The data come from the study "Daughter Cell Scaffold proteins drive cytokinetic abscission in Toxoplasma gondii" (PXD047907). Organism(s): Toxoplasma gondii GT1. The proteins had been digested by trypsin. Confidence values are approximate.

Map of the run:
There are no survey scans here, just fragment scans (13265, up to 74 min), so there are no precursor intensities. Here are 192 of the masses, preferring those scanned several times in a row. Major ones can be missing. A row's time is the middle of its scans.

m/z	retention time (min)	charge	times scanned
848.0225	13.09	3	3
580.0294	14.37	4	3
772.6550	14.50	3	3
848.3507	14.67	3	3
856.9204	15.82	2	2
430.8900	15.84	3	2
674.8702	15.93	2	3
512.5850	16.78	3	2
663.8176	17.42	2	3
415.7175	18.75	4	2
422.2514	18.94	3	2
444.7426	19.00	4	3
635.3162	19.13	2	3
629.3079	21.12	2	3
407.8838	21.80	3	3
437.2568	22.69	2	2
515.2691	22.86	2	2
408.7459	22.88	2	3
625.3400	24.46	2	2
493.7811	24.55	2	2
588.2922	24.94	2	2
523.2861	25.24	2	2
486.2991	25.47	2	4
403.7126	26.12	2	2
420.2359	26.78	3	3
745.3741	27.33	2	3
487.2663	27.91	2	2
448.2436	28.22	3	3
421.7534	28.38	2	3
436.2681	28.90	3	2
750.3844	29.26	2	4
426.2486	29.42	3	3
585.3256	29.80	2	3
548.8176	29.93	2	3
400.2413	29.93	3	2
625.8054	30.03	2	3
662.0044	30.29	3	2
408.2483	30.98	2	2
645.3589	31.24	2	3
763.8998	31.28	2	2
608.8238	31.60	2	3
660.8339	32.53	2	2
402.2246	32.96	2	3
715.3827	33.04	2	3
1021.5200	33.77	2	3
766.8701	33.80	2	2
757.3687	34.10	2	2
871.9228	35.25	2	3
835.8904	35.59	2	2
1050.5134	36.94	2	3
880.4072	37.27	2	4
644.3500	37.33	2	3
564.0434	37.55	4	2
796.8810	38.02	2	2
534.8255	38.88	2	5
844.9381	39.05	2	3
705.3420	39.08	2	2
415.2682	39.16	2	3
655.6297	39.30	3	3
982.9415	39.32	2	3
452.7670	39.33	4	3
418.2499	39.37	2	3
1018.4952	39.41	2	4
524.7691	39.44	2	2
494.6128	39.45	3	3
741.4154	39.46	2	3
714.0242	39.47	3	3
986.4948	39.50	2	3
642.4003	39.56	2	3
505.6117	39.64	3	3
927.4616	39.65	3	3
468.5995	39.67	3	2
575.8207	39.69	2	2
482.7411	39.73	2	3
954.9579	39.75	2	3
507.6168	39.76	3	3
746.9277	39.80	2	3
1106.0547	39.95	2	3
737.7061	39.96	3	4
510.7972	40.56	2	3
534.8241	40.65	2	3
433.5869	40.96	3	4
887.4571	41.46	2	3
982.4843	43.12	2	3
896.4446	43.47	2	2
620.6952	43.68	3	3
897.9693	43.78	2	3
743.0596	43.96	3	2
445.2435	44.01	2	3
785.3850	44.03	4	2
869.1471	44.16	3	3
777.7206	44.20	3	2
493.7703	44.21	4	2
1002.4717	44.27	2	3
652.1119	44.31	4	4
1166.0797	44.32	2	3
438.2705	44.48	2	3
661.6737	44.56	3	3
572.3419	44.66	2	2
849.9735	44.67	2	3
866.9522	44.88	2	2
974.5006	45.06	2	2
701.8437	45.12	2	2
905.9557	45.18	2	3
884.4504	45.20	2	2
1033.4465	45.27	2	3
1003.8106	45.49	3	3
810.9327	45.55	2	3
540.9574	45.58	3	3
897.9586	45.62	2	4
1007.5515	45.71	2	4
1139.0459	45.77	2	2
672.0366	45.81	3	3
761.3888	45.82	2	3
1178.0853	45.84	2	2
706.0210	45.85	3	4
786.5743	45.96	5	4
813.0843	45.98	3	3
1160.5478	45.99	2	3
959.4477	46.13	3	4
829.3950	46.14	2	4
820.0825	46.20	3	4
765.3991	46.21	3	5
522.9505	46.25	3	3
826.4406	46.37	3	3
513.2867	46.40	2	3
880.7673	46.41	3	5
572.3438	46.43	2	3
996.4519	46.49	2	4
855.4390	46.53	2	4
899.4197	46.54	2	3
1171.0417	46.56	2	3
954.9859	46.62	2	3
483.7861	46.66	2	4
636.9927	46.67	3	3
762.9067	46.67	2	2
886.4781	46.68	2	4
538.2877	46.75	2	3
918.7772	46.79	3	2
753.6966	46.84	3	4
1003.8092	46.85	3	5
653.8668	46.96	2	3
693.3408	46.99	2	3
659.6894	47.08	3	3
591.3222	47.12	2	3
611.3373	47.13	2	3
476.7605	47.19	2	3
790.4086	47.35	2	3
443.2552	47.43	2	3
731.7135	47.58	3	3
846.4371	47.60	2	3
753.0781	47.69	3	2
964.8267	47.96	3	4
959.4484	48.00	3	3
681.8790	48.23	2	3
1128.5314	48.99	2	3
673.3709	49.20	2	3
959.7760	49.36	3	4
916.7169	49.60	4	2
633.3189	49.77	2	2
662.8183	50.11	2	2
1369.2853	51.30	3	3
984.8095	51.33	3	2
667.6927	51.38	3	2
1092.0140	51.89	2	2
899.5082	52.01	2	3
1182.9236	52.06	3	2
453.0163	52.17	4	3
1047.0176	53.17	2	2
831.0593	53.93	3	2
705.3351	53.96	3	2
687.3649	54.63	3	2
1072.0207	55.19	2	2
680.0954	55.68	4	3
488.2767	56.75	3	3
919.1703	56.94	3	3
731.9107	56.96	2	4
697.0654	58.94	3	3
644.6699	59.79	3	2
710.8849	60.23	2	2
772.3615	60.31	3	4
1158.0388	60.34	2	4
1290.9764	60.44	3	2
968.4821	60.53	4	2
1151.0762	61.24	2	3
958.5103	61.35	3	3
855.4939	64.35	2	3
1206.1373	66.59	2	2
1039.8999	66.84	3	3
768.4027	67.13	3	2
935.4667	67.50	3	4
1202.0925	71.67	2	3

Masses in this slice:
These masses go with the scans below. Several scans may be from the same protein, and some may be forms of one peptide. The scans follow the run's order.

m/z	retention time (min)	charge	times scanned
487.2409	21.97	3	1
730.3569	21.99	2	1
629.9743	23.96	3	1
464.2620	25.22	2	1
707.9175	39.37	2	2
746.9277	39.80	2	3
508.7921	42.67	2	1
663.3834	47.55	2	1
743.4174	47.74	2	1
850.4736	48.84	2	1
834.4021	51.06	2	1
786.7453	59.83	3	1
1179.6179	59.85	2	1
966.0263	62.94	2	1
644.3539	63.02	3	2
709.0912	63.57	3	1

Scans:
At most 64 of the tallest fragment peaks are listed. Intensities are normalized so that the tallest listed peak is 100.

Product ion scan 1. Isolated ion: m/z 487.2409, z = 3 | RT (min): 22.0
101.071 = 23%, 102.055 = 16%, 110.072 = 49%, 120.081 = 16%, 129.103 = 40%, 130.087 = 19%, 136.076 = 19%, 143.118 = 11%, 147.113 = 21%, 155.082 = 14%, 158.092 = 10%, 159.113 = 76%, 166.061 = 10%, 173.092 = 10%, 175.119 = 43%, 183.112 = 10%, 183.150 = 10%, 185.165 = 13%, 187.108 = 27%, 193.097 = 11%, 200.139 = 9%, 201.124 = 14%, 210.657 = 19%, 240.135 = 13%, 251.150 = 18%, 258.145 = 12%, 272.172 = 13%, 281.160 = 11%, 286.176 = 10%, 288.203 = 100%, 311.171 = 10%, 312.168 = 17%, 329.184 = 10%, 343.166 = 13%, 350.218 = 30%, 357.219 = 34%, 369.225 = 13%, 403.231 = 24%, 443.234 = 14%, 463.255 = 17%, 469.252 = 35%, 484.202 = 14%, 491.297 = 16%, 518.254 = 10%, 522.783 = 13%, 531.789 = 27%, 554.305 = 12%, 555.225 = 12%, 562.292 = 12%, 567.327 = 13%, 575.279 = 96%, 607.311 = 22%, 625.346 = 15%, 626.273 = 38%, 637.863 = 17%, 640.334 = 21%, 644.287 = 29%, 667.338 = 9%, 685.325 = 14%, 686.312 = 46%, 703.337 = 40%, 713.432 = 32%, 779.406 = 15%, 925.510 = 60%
Annotated peaks:
mz,ion
288.203,y2
575.279,y5
686.312,y6-NH3
175.119,y1
703.337,y6
626.273,b6-H2O
644.287,b6
403.231,y3
101.071,imm Q
102.055,a1
685.325,y6-H2O
484.202,b4-H2O
240.135,b2-H2O
343.166,y6-H2O^2+
258.145,b2
518.254,y4
158.092,y1-NH3
Likeliest peptide: EKEDAALQGDDLR (prob. 99%)
From: Ubiquitin-like domain-containing protein (TGGT1_207240, A0A125YFE7)

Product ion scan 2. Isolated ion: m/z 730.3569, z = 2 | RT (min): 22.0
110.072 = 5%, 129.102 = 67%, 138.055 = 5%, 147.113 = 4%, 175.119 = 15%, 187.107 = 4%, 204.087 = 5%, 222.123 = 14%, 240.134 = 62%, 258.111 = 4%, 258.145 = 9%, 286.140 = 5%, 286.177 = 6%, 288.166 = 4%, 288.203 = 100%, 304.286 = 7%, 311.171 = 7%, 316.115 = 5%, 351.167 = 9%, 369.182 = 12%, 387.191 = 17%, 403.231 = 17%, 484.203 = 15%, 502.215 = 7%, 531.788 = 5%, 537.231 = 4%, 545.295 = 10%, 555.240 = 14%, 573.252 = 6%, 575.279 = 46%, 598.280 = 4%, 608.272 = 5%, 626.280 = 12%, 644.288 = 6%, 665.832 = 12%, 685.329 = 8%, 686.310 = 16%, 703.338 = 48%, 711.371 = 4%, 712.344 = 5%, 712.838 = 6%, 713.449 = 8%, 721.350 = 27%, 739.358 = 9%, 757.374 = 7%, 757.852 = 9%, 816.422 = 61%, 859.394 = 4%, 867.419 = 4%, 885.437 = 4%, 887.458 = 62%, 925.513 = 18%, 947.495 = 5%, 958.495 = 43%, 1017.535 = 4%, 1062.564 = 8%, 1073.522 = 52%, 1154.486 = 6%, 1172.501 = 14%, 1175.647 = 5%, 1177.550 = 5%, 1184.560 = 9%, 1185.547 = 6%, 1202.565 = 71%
Same neutral mass as scan 1, at another charge and at about the same time. The peaks in common include scan 1's b2, b6, y1, y2, y3, y5 and y6.
Annotated peaks:
mz,ion
288.203,y2
1202.565,y11
887.458,y8
240.134,b2-H2O
816.422,y7
1073.522,y10
703.338,y6
575.279,y5
958.495,y9
721.350,parent-H2O^2+
403.231,y3
387.191,b3
686.310,y6-NH3
484.203,b4-H2O
175.119,y1
1172.501,b11
555.240,b5-H2O
665.832,y12^2+
626.280,b6-H2O
258.145,b2
739.358,b7-H2O
1184.560,y11-H2O
685.329,y6-H2O
502.215,b4
757.374,b7
644.288,b6
1185.547,y11-NH3
573.252,b5
1154.486,b11-H2O
316.115,EDA internal
867.419,b8-H2O
885.437,b8
258.111,DAA internal
Likeliest peptide: EKEDAALQGDDLR (prob. 99%)
From: Ubiquitin-like domain-containing protein (TGGT1_207240, A0A125YFE7)

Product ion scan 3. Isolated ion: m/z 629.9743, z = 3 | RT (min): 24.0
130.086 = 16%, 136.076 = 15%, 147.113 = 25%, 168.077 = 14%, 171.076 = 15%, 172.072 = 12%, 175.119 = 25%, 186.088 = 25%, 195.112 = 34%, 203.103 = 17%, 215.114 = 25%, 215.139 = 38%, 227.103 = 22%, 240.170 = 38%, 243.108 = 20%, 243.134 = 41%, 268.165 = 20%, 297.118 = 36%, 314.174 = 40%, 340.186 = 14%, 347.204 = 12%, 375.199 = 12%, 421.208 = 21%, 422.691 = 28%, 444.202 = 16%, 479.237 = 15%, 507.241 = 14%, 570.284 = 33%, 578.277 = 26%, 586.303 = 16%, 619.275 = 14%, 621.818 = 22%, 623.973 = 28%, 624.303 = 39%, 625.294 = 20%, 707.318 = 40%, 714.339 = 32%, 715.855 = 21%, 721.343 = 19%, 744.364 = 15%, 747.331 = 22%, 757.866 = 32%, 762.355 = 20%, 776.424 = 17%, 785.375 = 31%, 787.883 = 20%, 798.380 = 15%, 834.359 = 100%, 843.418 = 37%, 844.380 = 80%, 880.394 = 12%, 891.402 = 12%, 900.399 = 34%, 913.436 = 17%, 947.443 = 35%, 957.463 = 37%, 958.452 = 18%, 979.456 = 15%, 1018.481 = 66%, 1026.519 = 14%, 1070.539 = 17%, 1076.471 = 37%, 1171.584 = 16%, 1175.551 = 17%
Annotated peaks:
mz,ion
844.380,y8
707.318,y7
624.303,parent-NH3^3+
957.463,y9
843.418,y17-NH3^2+
297.118,b3-NH3
422.691,y8^2+
623.973,parent-H2O^3+
578.277,y6
147.113,y1
186.088,b2
621.818,y12^2+
715.855,y14^2+
787.883,y16^2+
913.436,b10-H2O
1070.539,y10
586.303,y11^2+
1171.584,y11
130.086,y1-NH3
744.364,y15^2+
479.237,y9^2+
798.380,b17-NH3^2+
168.077,b2-H2O
1026.519,b11-H2O
507.241,y5
Likeliest peptide: QGQSGSTATLLHEASGSEK (prob. 99%)
From: AP-1 complex subunit gamma (TGGT1_313670, S7UTL3)

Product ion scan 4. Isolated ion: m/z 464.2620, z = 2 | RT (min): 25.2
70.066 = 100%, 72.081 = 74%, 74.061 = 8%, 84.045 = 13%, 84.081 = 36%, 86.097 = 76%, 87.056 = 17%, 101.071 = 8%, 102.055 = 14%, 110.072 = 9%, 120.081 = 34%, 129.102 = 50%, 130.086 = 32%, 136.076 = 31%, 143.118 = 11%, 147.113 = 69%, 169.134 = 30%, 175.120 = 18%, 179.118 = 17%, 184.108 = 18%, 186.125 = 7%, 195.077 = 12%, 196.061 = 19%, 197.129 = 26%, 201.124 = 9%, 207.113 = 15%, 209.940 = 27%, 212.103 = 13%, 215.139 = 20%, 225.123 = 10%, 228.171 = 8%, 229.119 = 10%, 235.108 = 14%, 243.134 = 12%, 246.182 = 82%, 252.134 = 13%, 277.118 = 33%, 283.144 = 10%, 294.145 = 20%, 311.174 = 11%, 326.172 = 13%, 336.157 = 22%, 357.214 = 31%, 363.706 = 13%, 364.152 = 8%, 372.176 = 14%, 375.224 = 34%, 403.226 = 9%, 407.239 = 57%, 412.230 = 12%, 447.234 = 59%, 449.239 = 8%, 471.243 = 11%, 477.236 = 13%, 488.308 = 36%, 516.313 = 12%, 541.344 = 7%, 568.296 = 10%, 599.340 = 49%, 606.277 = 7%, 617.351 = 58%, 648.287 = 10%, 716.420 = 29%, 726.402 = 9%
Annotated peaks:
mz,ion
70.066,imm P
246.182,y2
86.097,imm L/I
72.081,imm V
147.113,y1
617.351,y5
407.239,y7^2+
129.102,y1-H2O
599.340,y5-H2O
488.308,y4
84.081,imm K-NH3
375.224,y3
130.086,y1-NH3
357.214,y3-H2O
169.134,PV-CO internal
716.420,y6
197.129,PV internal
294.145,b3-NH3
215.139,EI-CO internal
184.108,a2
87.056,a1
372.176,EIE internal
102.055,imm E
212.103,b2
326.172,PVE internal
84.045,imm E-H2O
243.134,EI internal
195.077,b2-NH3
471.243,VEIE internal
311.174,b3
225.123,EI-H2O internal
229.119,VE internal
568.296,PVEIE internal
201.124,VE-CO internal
228.171,y2-H2O
Likeliest peptide: NPVEIEVK (prob. 99%)
From: Ubiquitin-like domain-containing protein (TGGT1_207240, A0A125YFE7)

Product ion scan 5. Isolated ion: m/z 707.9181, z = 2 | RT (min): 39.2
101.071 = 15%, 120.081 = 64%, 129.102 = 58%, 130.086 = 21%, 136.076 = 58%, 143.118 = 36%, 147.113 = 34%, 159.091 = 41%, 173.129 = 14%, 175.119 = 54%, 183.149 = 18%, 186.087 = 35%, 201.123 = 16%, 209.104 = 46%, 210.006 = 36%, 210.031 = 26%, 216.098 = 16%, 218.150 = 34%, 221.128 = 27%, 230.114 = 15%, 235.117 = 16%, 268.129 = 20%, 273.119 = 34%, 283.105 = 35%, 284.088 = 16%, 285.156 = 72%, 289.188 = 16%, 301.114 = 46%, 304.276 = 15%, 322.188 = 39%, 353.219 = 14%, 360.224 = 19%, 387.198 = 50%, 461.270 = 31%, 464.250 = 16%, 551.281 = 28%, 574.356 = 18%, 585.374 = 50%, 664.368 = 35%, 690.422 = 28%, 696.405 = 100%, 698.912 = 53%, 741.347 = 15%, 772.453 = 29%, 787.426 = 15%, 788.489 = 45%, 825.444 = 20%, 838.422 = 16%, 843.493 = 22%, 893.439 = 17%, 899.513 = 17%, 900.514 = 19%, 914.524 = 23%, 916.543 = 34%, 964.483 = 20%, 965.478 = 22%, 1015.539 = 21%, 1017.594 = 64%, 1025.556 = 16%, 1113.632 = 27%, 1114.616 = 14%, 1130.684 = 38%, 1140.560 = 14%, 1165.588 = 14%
Annotated peaks:
mz,ion
285.156,b3
1017.594,y10
129.102,y1-H2O
698.912,parent-H2O^2+
788.489,y8
1130.684,y11
186.087,b2
147.113,y1
916.543,y9
218.150,y2
461.270,y5
130.086,y1-NH3
268.129,b3-NH3
360.224,y4
900.514,y9-NH3 isotope
574.356,y6
899.513,y9-NH3
201.123,y2-NH3
289.188,y3
101.071,a1
Likeliest peptide: QGVLTQTLLTAAAK (prob. 99%)
From: AP-1 complex subunit gamma (TGGT1_313670, S7UTL3)

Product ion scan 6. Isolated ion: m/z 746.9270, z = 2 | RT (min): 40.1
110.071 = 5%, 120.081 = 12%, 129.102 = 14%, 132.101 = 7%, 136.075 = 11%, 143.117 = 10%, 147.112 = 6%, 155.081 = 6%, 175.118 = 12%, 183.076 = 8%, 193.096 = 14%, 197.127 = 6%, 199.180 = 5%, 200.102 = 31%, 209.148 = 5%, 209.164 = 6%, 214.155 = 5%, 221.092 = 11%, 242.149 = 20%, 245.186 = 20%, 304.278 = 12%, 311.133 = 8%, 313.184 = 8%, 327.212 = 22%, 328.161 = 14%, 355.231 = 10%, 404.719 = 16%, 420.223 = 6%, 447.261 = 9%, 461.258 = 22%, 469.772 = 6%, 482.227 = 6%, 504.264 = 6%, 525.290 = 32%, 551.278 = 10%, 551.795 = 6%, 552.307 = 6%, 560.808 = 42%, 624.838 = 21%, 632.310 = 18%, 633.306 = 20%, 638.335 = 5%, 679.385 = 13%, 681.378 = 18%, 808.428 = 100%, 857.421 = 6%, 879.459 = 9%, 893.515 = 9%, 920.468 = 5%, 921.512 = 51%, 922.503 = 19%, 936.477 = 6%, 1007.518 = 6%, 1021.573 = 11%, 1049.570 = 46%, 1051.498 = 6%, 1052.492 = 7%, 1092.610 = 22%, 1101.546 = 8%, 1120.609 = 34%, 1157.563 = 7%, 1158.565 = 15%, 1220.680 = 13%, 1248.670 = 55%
Annotated peaks:
mz,ion
808.428,b8
1248.670,b12
921.512,b9
1049.570,b10
560.808,b11^2+
1120.609,b11
525.290,b10^2+
200.102,QA internal
1092.610,a11
461.258,b9^2+
327.212,b3
624.838,b12^2+
245.186,y2
242.149,IQ internal
681.378,b13^2+
404.719,b8^2+
328.161,QAQ internal
679.385,b7
1021.573,a10
143.117,a2
355.231,y3-H2O
893.515,a9
313.184,IQA internal
132.101,y1
551.795,b11-H2O^2+
482.227,PPSAE internal
214.155,IQ-CO internal
Likeliest peptide: GIRPPSAEIQAQIL (prob. 99%)
From: Ubiquitin-like domain-containing protein (TGGT1_207240, A0A125YFE7)

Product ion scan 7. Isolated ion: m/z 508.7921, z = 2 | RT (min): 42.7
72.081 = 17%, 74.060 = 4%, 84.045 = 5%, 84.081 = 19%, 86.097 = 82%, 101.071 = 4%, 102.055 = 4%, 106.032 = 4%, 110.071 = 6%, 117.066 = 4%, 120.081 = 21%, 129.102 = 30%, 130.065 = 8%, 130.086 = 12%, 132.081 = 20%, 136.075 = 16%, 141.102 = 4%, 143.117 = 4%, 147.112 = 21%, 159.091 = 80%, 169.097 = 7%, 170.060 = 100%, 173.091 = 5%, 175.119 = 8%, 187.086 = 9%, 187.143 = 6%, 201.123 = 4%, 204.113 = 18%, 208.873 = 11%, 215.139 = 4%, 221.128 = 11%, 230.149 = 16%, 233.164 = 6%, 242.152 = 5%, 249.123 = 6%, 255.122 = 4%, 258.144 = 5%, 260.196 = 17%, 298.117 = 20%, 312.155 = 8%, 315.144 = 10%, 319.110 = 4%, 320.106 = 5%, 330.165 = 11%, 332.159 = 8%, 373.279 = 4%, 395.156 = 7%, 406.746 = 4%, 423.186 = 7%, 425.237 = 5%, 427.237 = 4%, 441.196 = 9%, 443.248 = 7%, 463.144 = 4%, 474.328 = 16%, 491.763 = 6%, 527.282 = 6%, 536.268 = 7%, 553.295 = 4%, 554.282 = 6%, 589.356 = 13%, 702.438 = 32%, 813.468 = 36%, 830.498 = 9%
Annotated peaks:
mz,ion
86.097,imm L/I
159.091,imm W
813.468,y7-NH3
702.438,y6
129.102,y1-H2O
147.112,y1
298.117,b2-NH3
84.081,imm K-NH3
260.196,y2
474.328,y4
589.356,y5
130.086,y1-NH3
330.165,IDT internal
315.144,b2
830.498,y7
312.155,IDT-H2O internal
443.248,IDTL internal
187.143,TL-CO internal
84.045,imm Q-NH3
242.152,QI internal
406.746,y7-H2O^2+
74.060,imm T
101.071,imm Q
373.279,y3
215.139,TL internal
Likeliest peptide: WQIDTLLK (prob. 99%)
From: AP-1 complex subunit gamma (TGGT1_313670, S7UTL3)

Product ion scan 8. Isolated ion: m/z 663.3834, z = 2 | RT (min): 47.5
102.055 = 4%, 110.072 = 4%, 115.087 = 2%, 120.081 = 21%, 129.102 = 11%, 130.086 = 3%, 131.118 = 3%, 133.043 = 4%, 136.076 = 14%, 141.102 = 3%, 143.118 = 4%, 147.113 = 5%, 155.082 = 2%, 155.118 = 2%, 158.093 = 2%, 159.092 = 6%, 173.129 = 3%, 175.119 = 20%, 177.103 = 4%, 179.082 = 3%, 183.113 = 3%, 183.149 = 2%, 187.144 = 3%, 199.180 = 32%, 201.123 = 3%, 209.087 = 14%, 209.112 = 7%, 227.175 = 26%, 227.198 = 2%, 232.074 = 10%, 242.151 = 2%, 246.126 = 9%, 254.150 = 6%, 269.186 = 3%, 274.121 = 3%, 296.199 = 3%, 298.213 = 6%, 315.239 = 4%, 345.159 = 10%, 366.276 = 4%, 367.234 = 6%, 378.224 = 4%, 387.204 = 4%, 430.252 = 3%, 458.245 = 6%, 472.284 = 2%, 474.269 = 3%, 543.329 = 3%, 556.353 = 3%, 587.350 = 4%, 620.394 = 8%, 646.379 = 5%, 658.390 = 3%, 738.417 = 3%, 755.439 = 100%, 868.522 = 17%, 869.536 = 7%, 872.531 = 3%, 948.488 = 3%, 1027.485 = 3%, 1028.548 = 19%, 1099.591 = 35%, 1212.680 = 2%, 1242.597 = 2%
Annotated peaks:
mz,ion
755.439,y7
1099.591,y10
199.180,a2
227.175,b2
175.119,y1
1028.548,y9
868.522,y8
345.159,LAC[+57.0215] internal
232.074,AC[+57.0215] internal
246.126,C[+57.0215]L-CO internal
458.245,b4
298.213,b3
133.043,imm C(cam)
378.224,y7^2+
587.350,y5
474.269,y4
274.121,C[+57.0215]L internal
658.390,y6
738.417,y7-NH3
1212.680,y11
158.093,y1-NH3
Likeliest peptide: LLAC[+57.0215]LPALLADR (prob. 99%)
From: AP-1 complex subunit gamma (TGGT1_313670, S7UTL3)

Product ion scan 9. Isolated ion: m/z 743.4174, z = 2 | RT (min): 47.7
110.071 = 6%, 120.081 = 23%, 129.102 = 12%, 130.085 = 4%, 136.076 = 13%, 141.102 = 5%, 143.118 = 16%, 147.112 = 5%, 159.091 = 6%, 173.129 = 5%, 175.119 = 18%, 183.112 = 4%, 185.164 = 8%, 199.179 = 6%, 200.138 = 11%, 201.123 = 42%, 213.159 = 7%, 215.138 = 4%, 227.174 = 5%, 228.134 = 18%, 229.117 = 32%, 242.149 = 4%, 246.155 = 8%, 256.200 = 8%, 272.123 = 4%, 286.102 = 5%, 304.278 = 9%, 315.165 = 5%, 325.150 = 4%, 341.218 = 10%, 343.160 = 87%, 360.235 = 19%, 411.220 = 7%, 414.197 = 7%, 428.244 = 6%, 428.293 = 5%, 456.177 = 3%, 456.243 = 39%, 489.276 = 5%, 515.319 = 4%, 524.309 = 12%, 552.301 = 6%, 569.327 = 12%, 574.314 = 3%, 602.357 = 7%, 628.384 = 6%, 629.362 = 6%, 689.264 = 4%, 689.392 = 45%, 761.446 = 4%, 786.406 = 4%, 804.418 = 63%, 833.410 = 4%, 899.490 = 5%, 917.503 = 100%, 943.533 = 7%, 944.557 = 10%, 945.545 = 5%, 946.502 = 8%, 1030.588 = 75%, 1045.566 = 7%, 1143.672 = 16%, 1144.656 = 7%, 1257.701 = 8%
Annotated peaks: none
Likeliest peptide: no confident match

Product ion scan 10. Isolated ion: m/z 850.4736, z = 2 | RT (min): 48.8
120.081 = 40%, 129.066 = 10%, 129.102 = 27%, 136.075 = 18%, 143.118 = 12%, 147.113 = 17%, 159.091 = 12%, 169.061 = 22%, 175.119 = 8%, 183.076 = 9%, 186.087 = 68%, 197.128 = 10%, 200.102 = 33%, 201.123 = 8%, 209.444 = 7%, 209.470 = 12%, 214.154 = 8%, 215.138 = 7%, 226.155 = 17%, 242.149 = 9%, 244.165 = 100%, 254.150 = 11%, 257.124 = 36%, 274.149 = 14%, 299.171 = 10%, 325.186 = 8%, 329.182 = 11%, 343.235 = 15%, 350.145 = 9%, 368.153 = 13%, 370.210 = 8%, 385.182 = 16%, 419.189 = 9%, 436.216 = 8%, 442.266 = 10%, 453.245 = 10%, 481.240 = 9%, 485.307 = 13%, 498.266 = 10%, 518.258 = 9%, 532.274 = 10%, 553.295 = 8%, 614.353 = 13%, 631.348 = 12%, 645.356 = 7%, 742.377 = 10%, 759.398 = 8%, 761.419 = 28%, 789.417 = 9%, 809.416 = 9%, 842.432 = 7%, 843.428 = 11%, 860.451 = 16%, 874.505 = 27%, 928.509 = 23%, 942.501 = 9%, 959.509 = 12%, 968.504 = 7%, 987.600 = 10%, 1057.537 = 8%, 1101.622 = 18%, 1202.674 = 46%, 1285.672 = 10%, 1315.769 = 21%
Annotated peaks:
mz,ion
244.165,y2
186.087,b2
1202.674,y11
120.081,imm F
257.124,b3
200.102,QA internal
761.419,y7
129.102,y1-H2O
874.505,y8
169.061,b2-NH3
1315.769,y12
1101.622,y10
147.113,y1
226.155,y2-H2O
385.182,b4
343.235,y3
485.307,y5
368.153,b4-NH3
614.353,y6
329.182,ITN internal
498.266,b5
197.128,VP internal
442.266,ITNL internal
242.149,QI internal
419.189,FEAA internal
809.416,b8-NH3
481.240,b5-NH3
214.154,QI-CO internal
215.138,IT internal
Likeliest peptide: GQAQITNLLFEAAVPK (prob. 99%)
From: AP-1 complex subunit gamma (TGGT1_313670, S7UTL3)

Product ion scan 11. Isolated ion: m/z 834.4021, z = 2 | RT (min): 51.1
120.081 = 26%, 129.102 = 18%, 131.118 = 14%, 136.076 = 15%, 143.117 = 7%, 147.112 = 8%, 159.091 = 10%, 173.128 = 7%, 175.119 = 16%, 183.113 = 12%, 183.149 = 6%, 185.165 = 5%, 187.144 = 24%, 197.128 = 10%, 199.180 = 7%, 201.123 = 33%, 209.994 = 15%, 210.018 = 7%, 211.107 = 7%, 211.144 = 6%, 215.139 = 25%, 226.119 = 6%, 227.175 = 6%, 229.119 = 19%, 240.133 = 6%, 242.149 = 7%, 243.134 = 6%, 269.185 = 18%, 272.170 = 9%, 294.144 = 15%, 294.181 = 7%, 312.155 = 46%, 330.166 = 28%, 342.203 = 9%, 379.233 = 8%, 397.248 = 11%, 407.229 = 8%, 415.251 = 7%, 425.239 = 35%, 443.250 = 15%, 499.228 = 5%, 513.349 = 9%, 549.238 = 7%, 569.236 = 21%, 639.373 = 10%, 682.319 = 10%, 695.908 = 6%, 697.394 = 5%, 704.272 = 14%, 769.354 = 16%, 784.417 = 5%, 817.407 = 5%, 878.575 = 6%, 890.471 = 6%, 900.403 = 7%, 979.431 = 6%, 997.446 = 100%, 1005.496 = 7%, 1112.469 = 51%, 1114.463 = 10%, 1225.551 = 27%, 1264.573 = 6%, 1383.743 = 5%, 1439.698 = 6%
Annotated peaks:
mz,ion
997.446,y8
1112.469,y9
312.155,b3-H2O
425.239,b4-H2O
201.123,a2
330.166,b3
1225.551,y10
120.081,imm F
215.139,TL internal
187.144,TL-CO internal
569.236,y4
229.119,b2
129.102,y1-H2O
769.354,y6
443.250,b4
704.272,PMSLC[+57.0215]D internal
197.128,TL-H2O internal
682.319,y5
342.203,LID internal
147.112,y1
294.181,y2
199.180,LI-CO internal
211.107,b2-H2O
900.403,y7
227.175,LI internal
1439.698,y12
979.431,y8-H2O
499.228,y8^2+
Likeliest peptide: EVTLIDPMSLC[+57.0215]DFK (prob. 99%)
From: Ubiquitin-like domain-containing protein (TGGT1_207240, A0A125YFE7)

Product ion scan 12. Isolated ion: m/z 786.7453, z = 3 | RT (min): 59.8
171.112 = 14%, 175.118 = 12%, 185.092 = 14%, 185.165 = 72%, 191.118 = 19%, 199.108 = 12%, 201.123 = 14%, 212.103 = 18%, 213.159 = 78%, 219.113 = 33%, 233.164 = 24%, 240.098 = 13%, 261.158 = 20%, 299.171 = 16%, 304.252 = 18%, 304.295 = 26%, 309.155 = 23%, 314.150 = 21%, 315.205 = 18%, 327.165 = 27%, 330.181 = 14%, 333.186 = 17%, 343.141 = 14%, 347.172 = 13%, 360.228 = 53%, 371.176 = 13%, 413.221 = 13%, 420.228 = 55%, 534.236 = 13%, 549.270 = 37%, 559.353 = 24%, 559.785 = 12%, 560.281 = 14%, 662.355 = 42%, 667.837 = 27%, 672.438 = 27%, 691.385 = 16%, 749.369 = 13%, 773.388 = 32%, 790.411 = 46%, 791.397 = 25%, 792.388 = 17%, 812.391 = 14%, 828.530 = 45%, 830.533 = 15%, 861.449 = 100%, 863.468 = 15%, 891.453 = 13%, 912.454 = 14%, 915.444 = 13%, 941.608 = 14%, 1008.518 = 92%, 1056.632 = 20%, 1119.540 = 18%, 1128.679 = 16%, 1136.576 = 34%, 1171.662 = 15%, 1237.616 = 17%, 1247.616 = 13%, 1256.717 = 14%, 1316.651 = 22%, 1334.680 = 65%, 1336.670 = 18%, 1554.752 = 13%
Annotated peaks:
mz,ion
861.449,y7
1008.518,y8
213.159,b2
185.165,a2
1334.680,y11
420.228,y3
360.228,b3
790.411,y6
662.355,y5
549.270,y4
1136.576,y9
219.113,FA internal
773.388,y6-NH3
327.165,PTQ internal
667.837,y11^2+
233.164,LF-CO internal
309.155,PTQ-H2O internal
261.158,LF internal
191.118,FA-CO internal
1119.540,y9-NH3
1237.616,y10
691.385,b6
201.123,IS internal
560.281,y9-NH3^2+
171.112,LG internal
749.369,y12^2+
347.172,QFA internal
1554.752,y13
199.108,PT internal
559.785,y9-H2O^2+
Likeliest peptide: VLFISMLGYPTQFAQLEC[+57.0215]LK (prob. 99%)
From: AP-1 complex subunit gamma (TGGT1_313670, S7UTL3)

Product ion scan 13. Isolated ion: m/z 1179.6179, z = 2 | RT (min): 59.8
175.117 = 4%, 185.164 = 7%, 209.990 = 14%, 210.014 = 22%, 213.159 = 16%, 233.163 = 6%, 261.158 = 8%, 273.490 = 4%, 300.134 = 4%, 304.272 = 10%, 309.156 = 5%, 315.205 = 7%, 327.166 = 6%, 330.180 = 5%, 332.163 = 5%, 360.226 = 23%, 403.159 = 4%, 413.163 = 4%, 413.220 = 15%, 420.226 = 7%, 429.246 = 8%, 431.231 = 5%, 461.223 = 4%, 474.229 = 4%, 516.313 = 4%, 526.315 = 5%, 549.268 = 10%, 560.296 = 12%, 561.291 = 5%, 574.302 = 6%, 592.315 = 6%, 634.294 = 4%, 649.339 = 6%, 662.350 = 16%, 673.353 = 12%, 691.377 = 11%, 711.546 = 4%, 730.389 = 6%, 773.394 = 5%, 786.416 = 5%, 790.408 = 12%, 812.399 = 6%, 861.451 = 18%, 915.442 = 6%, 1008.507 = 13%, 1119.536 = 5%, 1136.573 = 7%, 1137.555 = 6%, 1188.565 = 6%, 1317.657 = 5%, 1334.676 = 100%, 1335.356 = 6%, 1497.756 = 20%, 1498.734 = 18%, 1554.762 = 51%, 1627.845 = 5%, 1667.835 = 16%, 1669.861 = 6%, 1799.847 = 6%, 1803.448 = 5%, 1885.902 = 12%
The same neutral mass as scan 12, at another charge and at about the same time. The peaks in common include that scan's y4, y5, y6, y7, y8, y9, y11 and y13.
Annotated peaks:
mz,ion
1334.676,y11
1554.762,y13
360.226,b3
1497.756,b13
861.451,y7
213.159,b2
1667.835,y14
662.350,y5
1008.507,y8
1885.902,y16
790.408,y6
691.377,b6
549.268,y4
261.158,LF internal
185.164,a2
420.226,y3
1136.573,y9
233.163,LF-CO internal
327.166,PTQ internal
773.394,y6-NH3
309.156,PTQ-H2O internal
332.163,ISM internal
1119.536,y9-NH3
1317.657,y11-NH3
474.229,PTQF internal
Likeliest peptide: VLFISMLGYPTQFAQLEC[+57.0215]LK (prob. 99%)
From: AP-1 complex subunit gamma (TGGT1_313670, S7UTL3)

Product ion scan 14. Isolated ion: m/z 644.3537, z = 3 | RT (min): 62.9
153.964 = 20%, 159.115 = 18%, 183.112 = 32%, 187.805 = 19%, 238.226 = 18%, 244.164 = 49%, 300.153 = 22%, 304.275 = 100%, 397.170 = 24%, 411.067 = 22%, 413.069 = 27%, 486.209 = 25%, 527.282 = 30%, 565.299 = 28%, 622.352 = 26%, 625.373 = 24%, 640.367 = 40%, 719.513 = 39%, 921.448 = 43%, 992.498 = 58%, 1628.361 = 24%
Annotated peaks:
mz,ion
992.498,y9
244.164,y2
640.367,b6
527.282,b5
565.299,y5
622.352,b6-H2O
397.170,b4-NH3
300.153,ADL internal
Likeliest peptide: QVADLLISVADQLSSFPK (prob. 90%)
From: AP-1 complex subunit gamma (TGGT1_313670, S7UTL3)

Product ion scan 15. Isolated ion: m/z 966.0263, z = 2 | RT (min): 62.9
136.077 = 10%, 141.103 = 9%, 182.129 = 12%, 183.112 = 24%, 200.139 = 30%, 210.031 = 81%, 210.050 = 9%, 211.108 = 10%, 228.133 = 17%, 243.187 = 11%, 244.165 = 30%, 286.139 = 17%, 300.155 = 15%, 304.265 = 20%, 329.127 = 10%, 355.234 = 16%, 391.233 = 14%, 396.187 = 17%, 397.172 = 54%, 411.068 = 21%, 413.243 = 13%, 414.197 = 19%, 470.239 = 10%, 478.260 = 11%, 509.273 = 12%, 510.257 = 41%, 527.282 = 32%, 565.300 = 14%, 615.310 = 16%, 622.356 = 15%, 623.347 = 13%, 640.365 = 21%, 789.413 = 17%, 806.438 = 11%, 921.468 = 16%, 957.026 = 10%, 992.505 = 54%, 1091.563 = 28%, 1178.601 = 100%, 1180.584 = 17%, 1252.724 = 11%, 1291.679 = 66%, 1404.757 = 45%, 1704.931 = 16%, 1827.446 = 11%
The same neutral mass as scan 14, at another charge and at about the same time. Recurring here: that scan's b5, b6, y2, y5 and y9.
Annotated peaks:
mz,ion
1178.601,y11
1291.679,y12
992.505,y9
397.172,b4-NH3
1404.757,y13
510.257,b5-NH3
527.282,b5
200.139,a2
244.165,y2
1091.563,y10
640.365,b6
414.197,b4
286.139,VAD internal
789.413,y7-NH3
228.133,b2
396.187,b4-H2O
921.468,y8
300.155,ADL internal
622.356,b6-H2O
391.233,y3
565.300,y5
623.347,b6-NH3
509.273,b5-H2O
806.438,y7
478.260,y4
957.026,parent-H2O^2+
211.108,b2-NH3
Likeliest peptide: QVADLLISVADQLSSFPK (prob. 99%)
From: AP-1 complex subunit gamma (TGGT1_313670, S7UTL3)

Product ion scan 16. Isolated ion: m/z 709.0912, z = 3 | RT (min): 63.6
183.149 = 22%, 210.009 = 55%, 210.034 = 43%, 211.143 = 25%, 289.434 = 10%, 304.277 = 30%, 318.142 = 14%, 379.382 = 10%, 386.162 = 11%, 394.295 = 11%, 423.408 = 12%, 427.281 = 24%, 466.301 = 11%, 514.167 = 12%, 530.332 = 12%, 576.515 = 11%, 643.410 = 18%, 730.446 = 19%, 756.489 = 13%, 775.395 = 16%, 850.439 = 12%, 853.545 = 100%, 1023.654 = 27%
Annotated peaks:
mz,ion
853.545,y9
1023.654,y11
211.143,PL internal
427.281,y9^2+
183.149,PL-CO internal
643.410,y7
775.395,b8-H2O
318.142,b3-H2O
756.489,y8
530.332,y6
466.301,PLLAA internal
Likeliest peptide: TSFSTGLVPLVGLPLLAAAGLK (prob. 60%)
From: Transmembrane protein (TGGT1_232000, S7V2P3), if the peptide is right

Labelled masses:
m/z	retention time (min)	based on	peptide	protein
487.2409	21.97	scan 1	EKEDAALQGDDLR	Ubiquitin-like domain-containing protein (A0A125YFE7)
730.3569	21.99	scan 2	EKEDAALQGDDLR	Ubiquitin-like domain-containing protein (A0A125YFE7)
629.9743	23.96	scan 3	QGQSGSTATLLHEASGSEK	AP-1 complex subunit gamma (S7UTL3)
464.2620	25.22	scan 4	NPVEIEVK	Ubiquitin-like domain-containing protein (A0A125YFE7)
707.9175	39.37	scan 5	QGVLTQTLLTAAAK	AP-1 complex subunit gamma (S7UTL3)
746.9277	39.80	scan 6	GIRPPSAEIQAQIL	Ubiquitin-like domain-containing protein (A0A125YFE7)
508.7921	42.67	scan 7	WQIDTLLK	AP-1 complex subunit gamma (S7UTL3)
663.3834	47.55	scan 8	LLAC[+57.0215]LPALLADR	AP-1 complex subunit gamma (S7UTL3)
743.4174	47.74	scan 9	unknown	-
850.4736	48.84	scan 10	GQAQITNLLFEAAVPK	AP-1 complex subunit gamma (S7UTL3)
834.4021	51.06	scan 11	EVTLIDPMSLC[+57.0215]DFK	Ubiquitin-like domain-containing protein (A0A125YFE7)
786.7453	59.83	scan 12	VLFISMLGYPTQFAQLEC[+57.0215]LK	AP-1 complex subunit gamma (S7UTL3)
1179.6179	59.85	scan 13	VLFISMLGYPTQFAQLEC[+57.0215]LK	AP-1 complex subunit gamma (S7UTL3)
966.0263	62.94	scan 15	QVADLLISVADQLSSFPK	AP-1 complex subunit gamma (S7UTL3)
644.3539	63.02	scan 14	QVADLLISVADQLSSFPK	AP-1 complex subunit gamma (S7UTL3)
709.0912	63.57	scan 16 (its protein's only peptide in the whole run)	TSFSTGLVPLVGLPLLAAAGLK (uncertain)	Transmembrane protein (S7V2P3), if the peptide is right (rests on one peptide)

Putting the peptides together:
- Scans 1, 2, 4, 6 and 11: 4 peptides of Ubiquitin-like domain-containing protein (TGGT1_207240, A0A125YFE7). These scans cover residues 20-32, 41-48 and 81-108 of its 108 residues.
- Scans 3, 5, 7, 8, 10, 12, 13, 14 and 15: 7 peptides of AP-1 complex subunit gamma (TGGT1_313670, S7UTL3). These scans cover residues 51-70, 173-184, 418-425, 517-534, 537-550, 893-911 and 923-938 of its 1010 residues.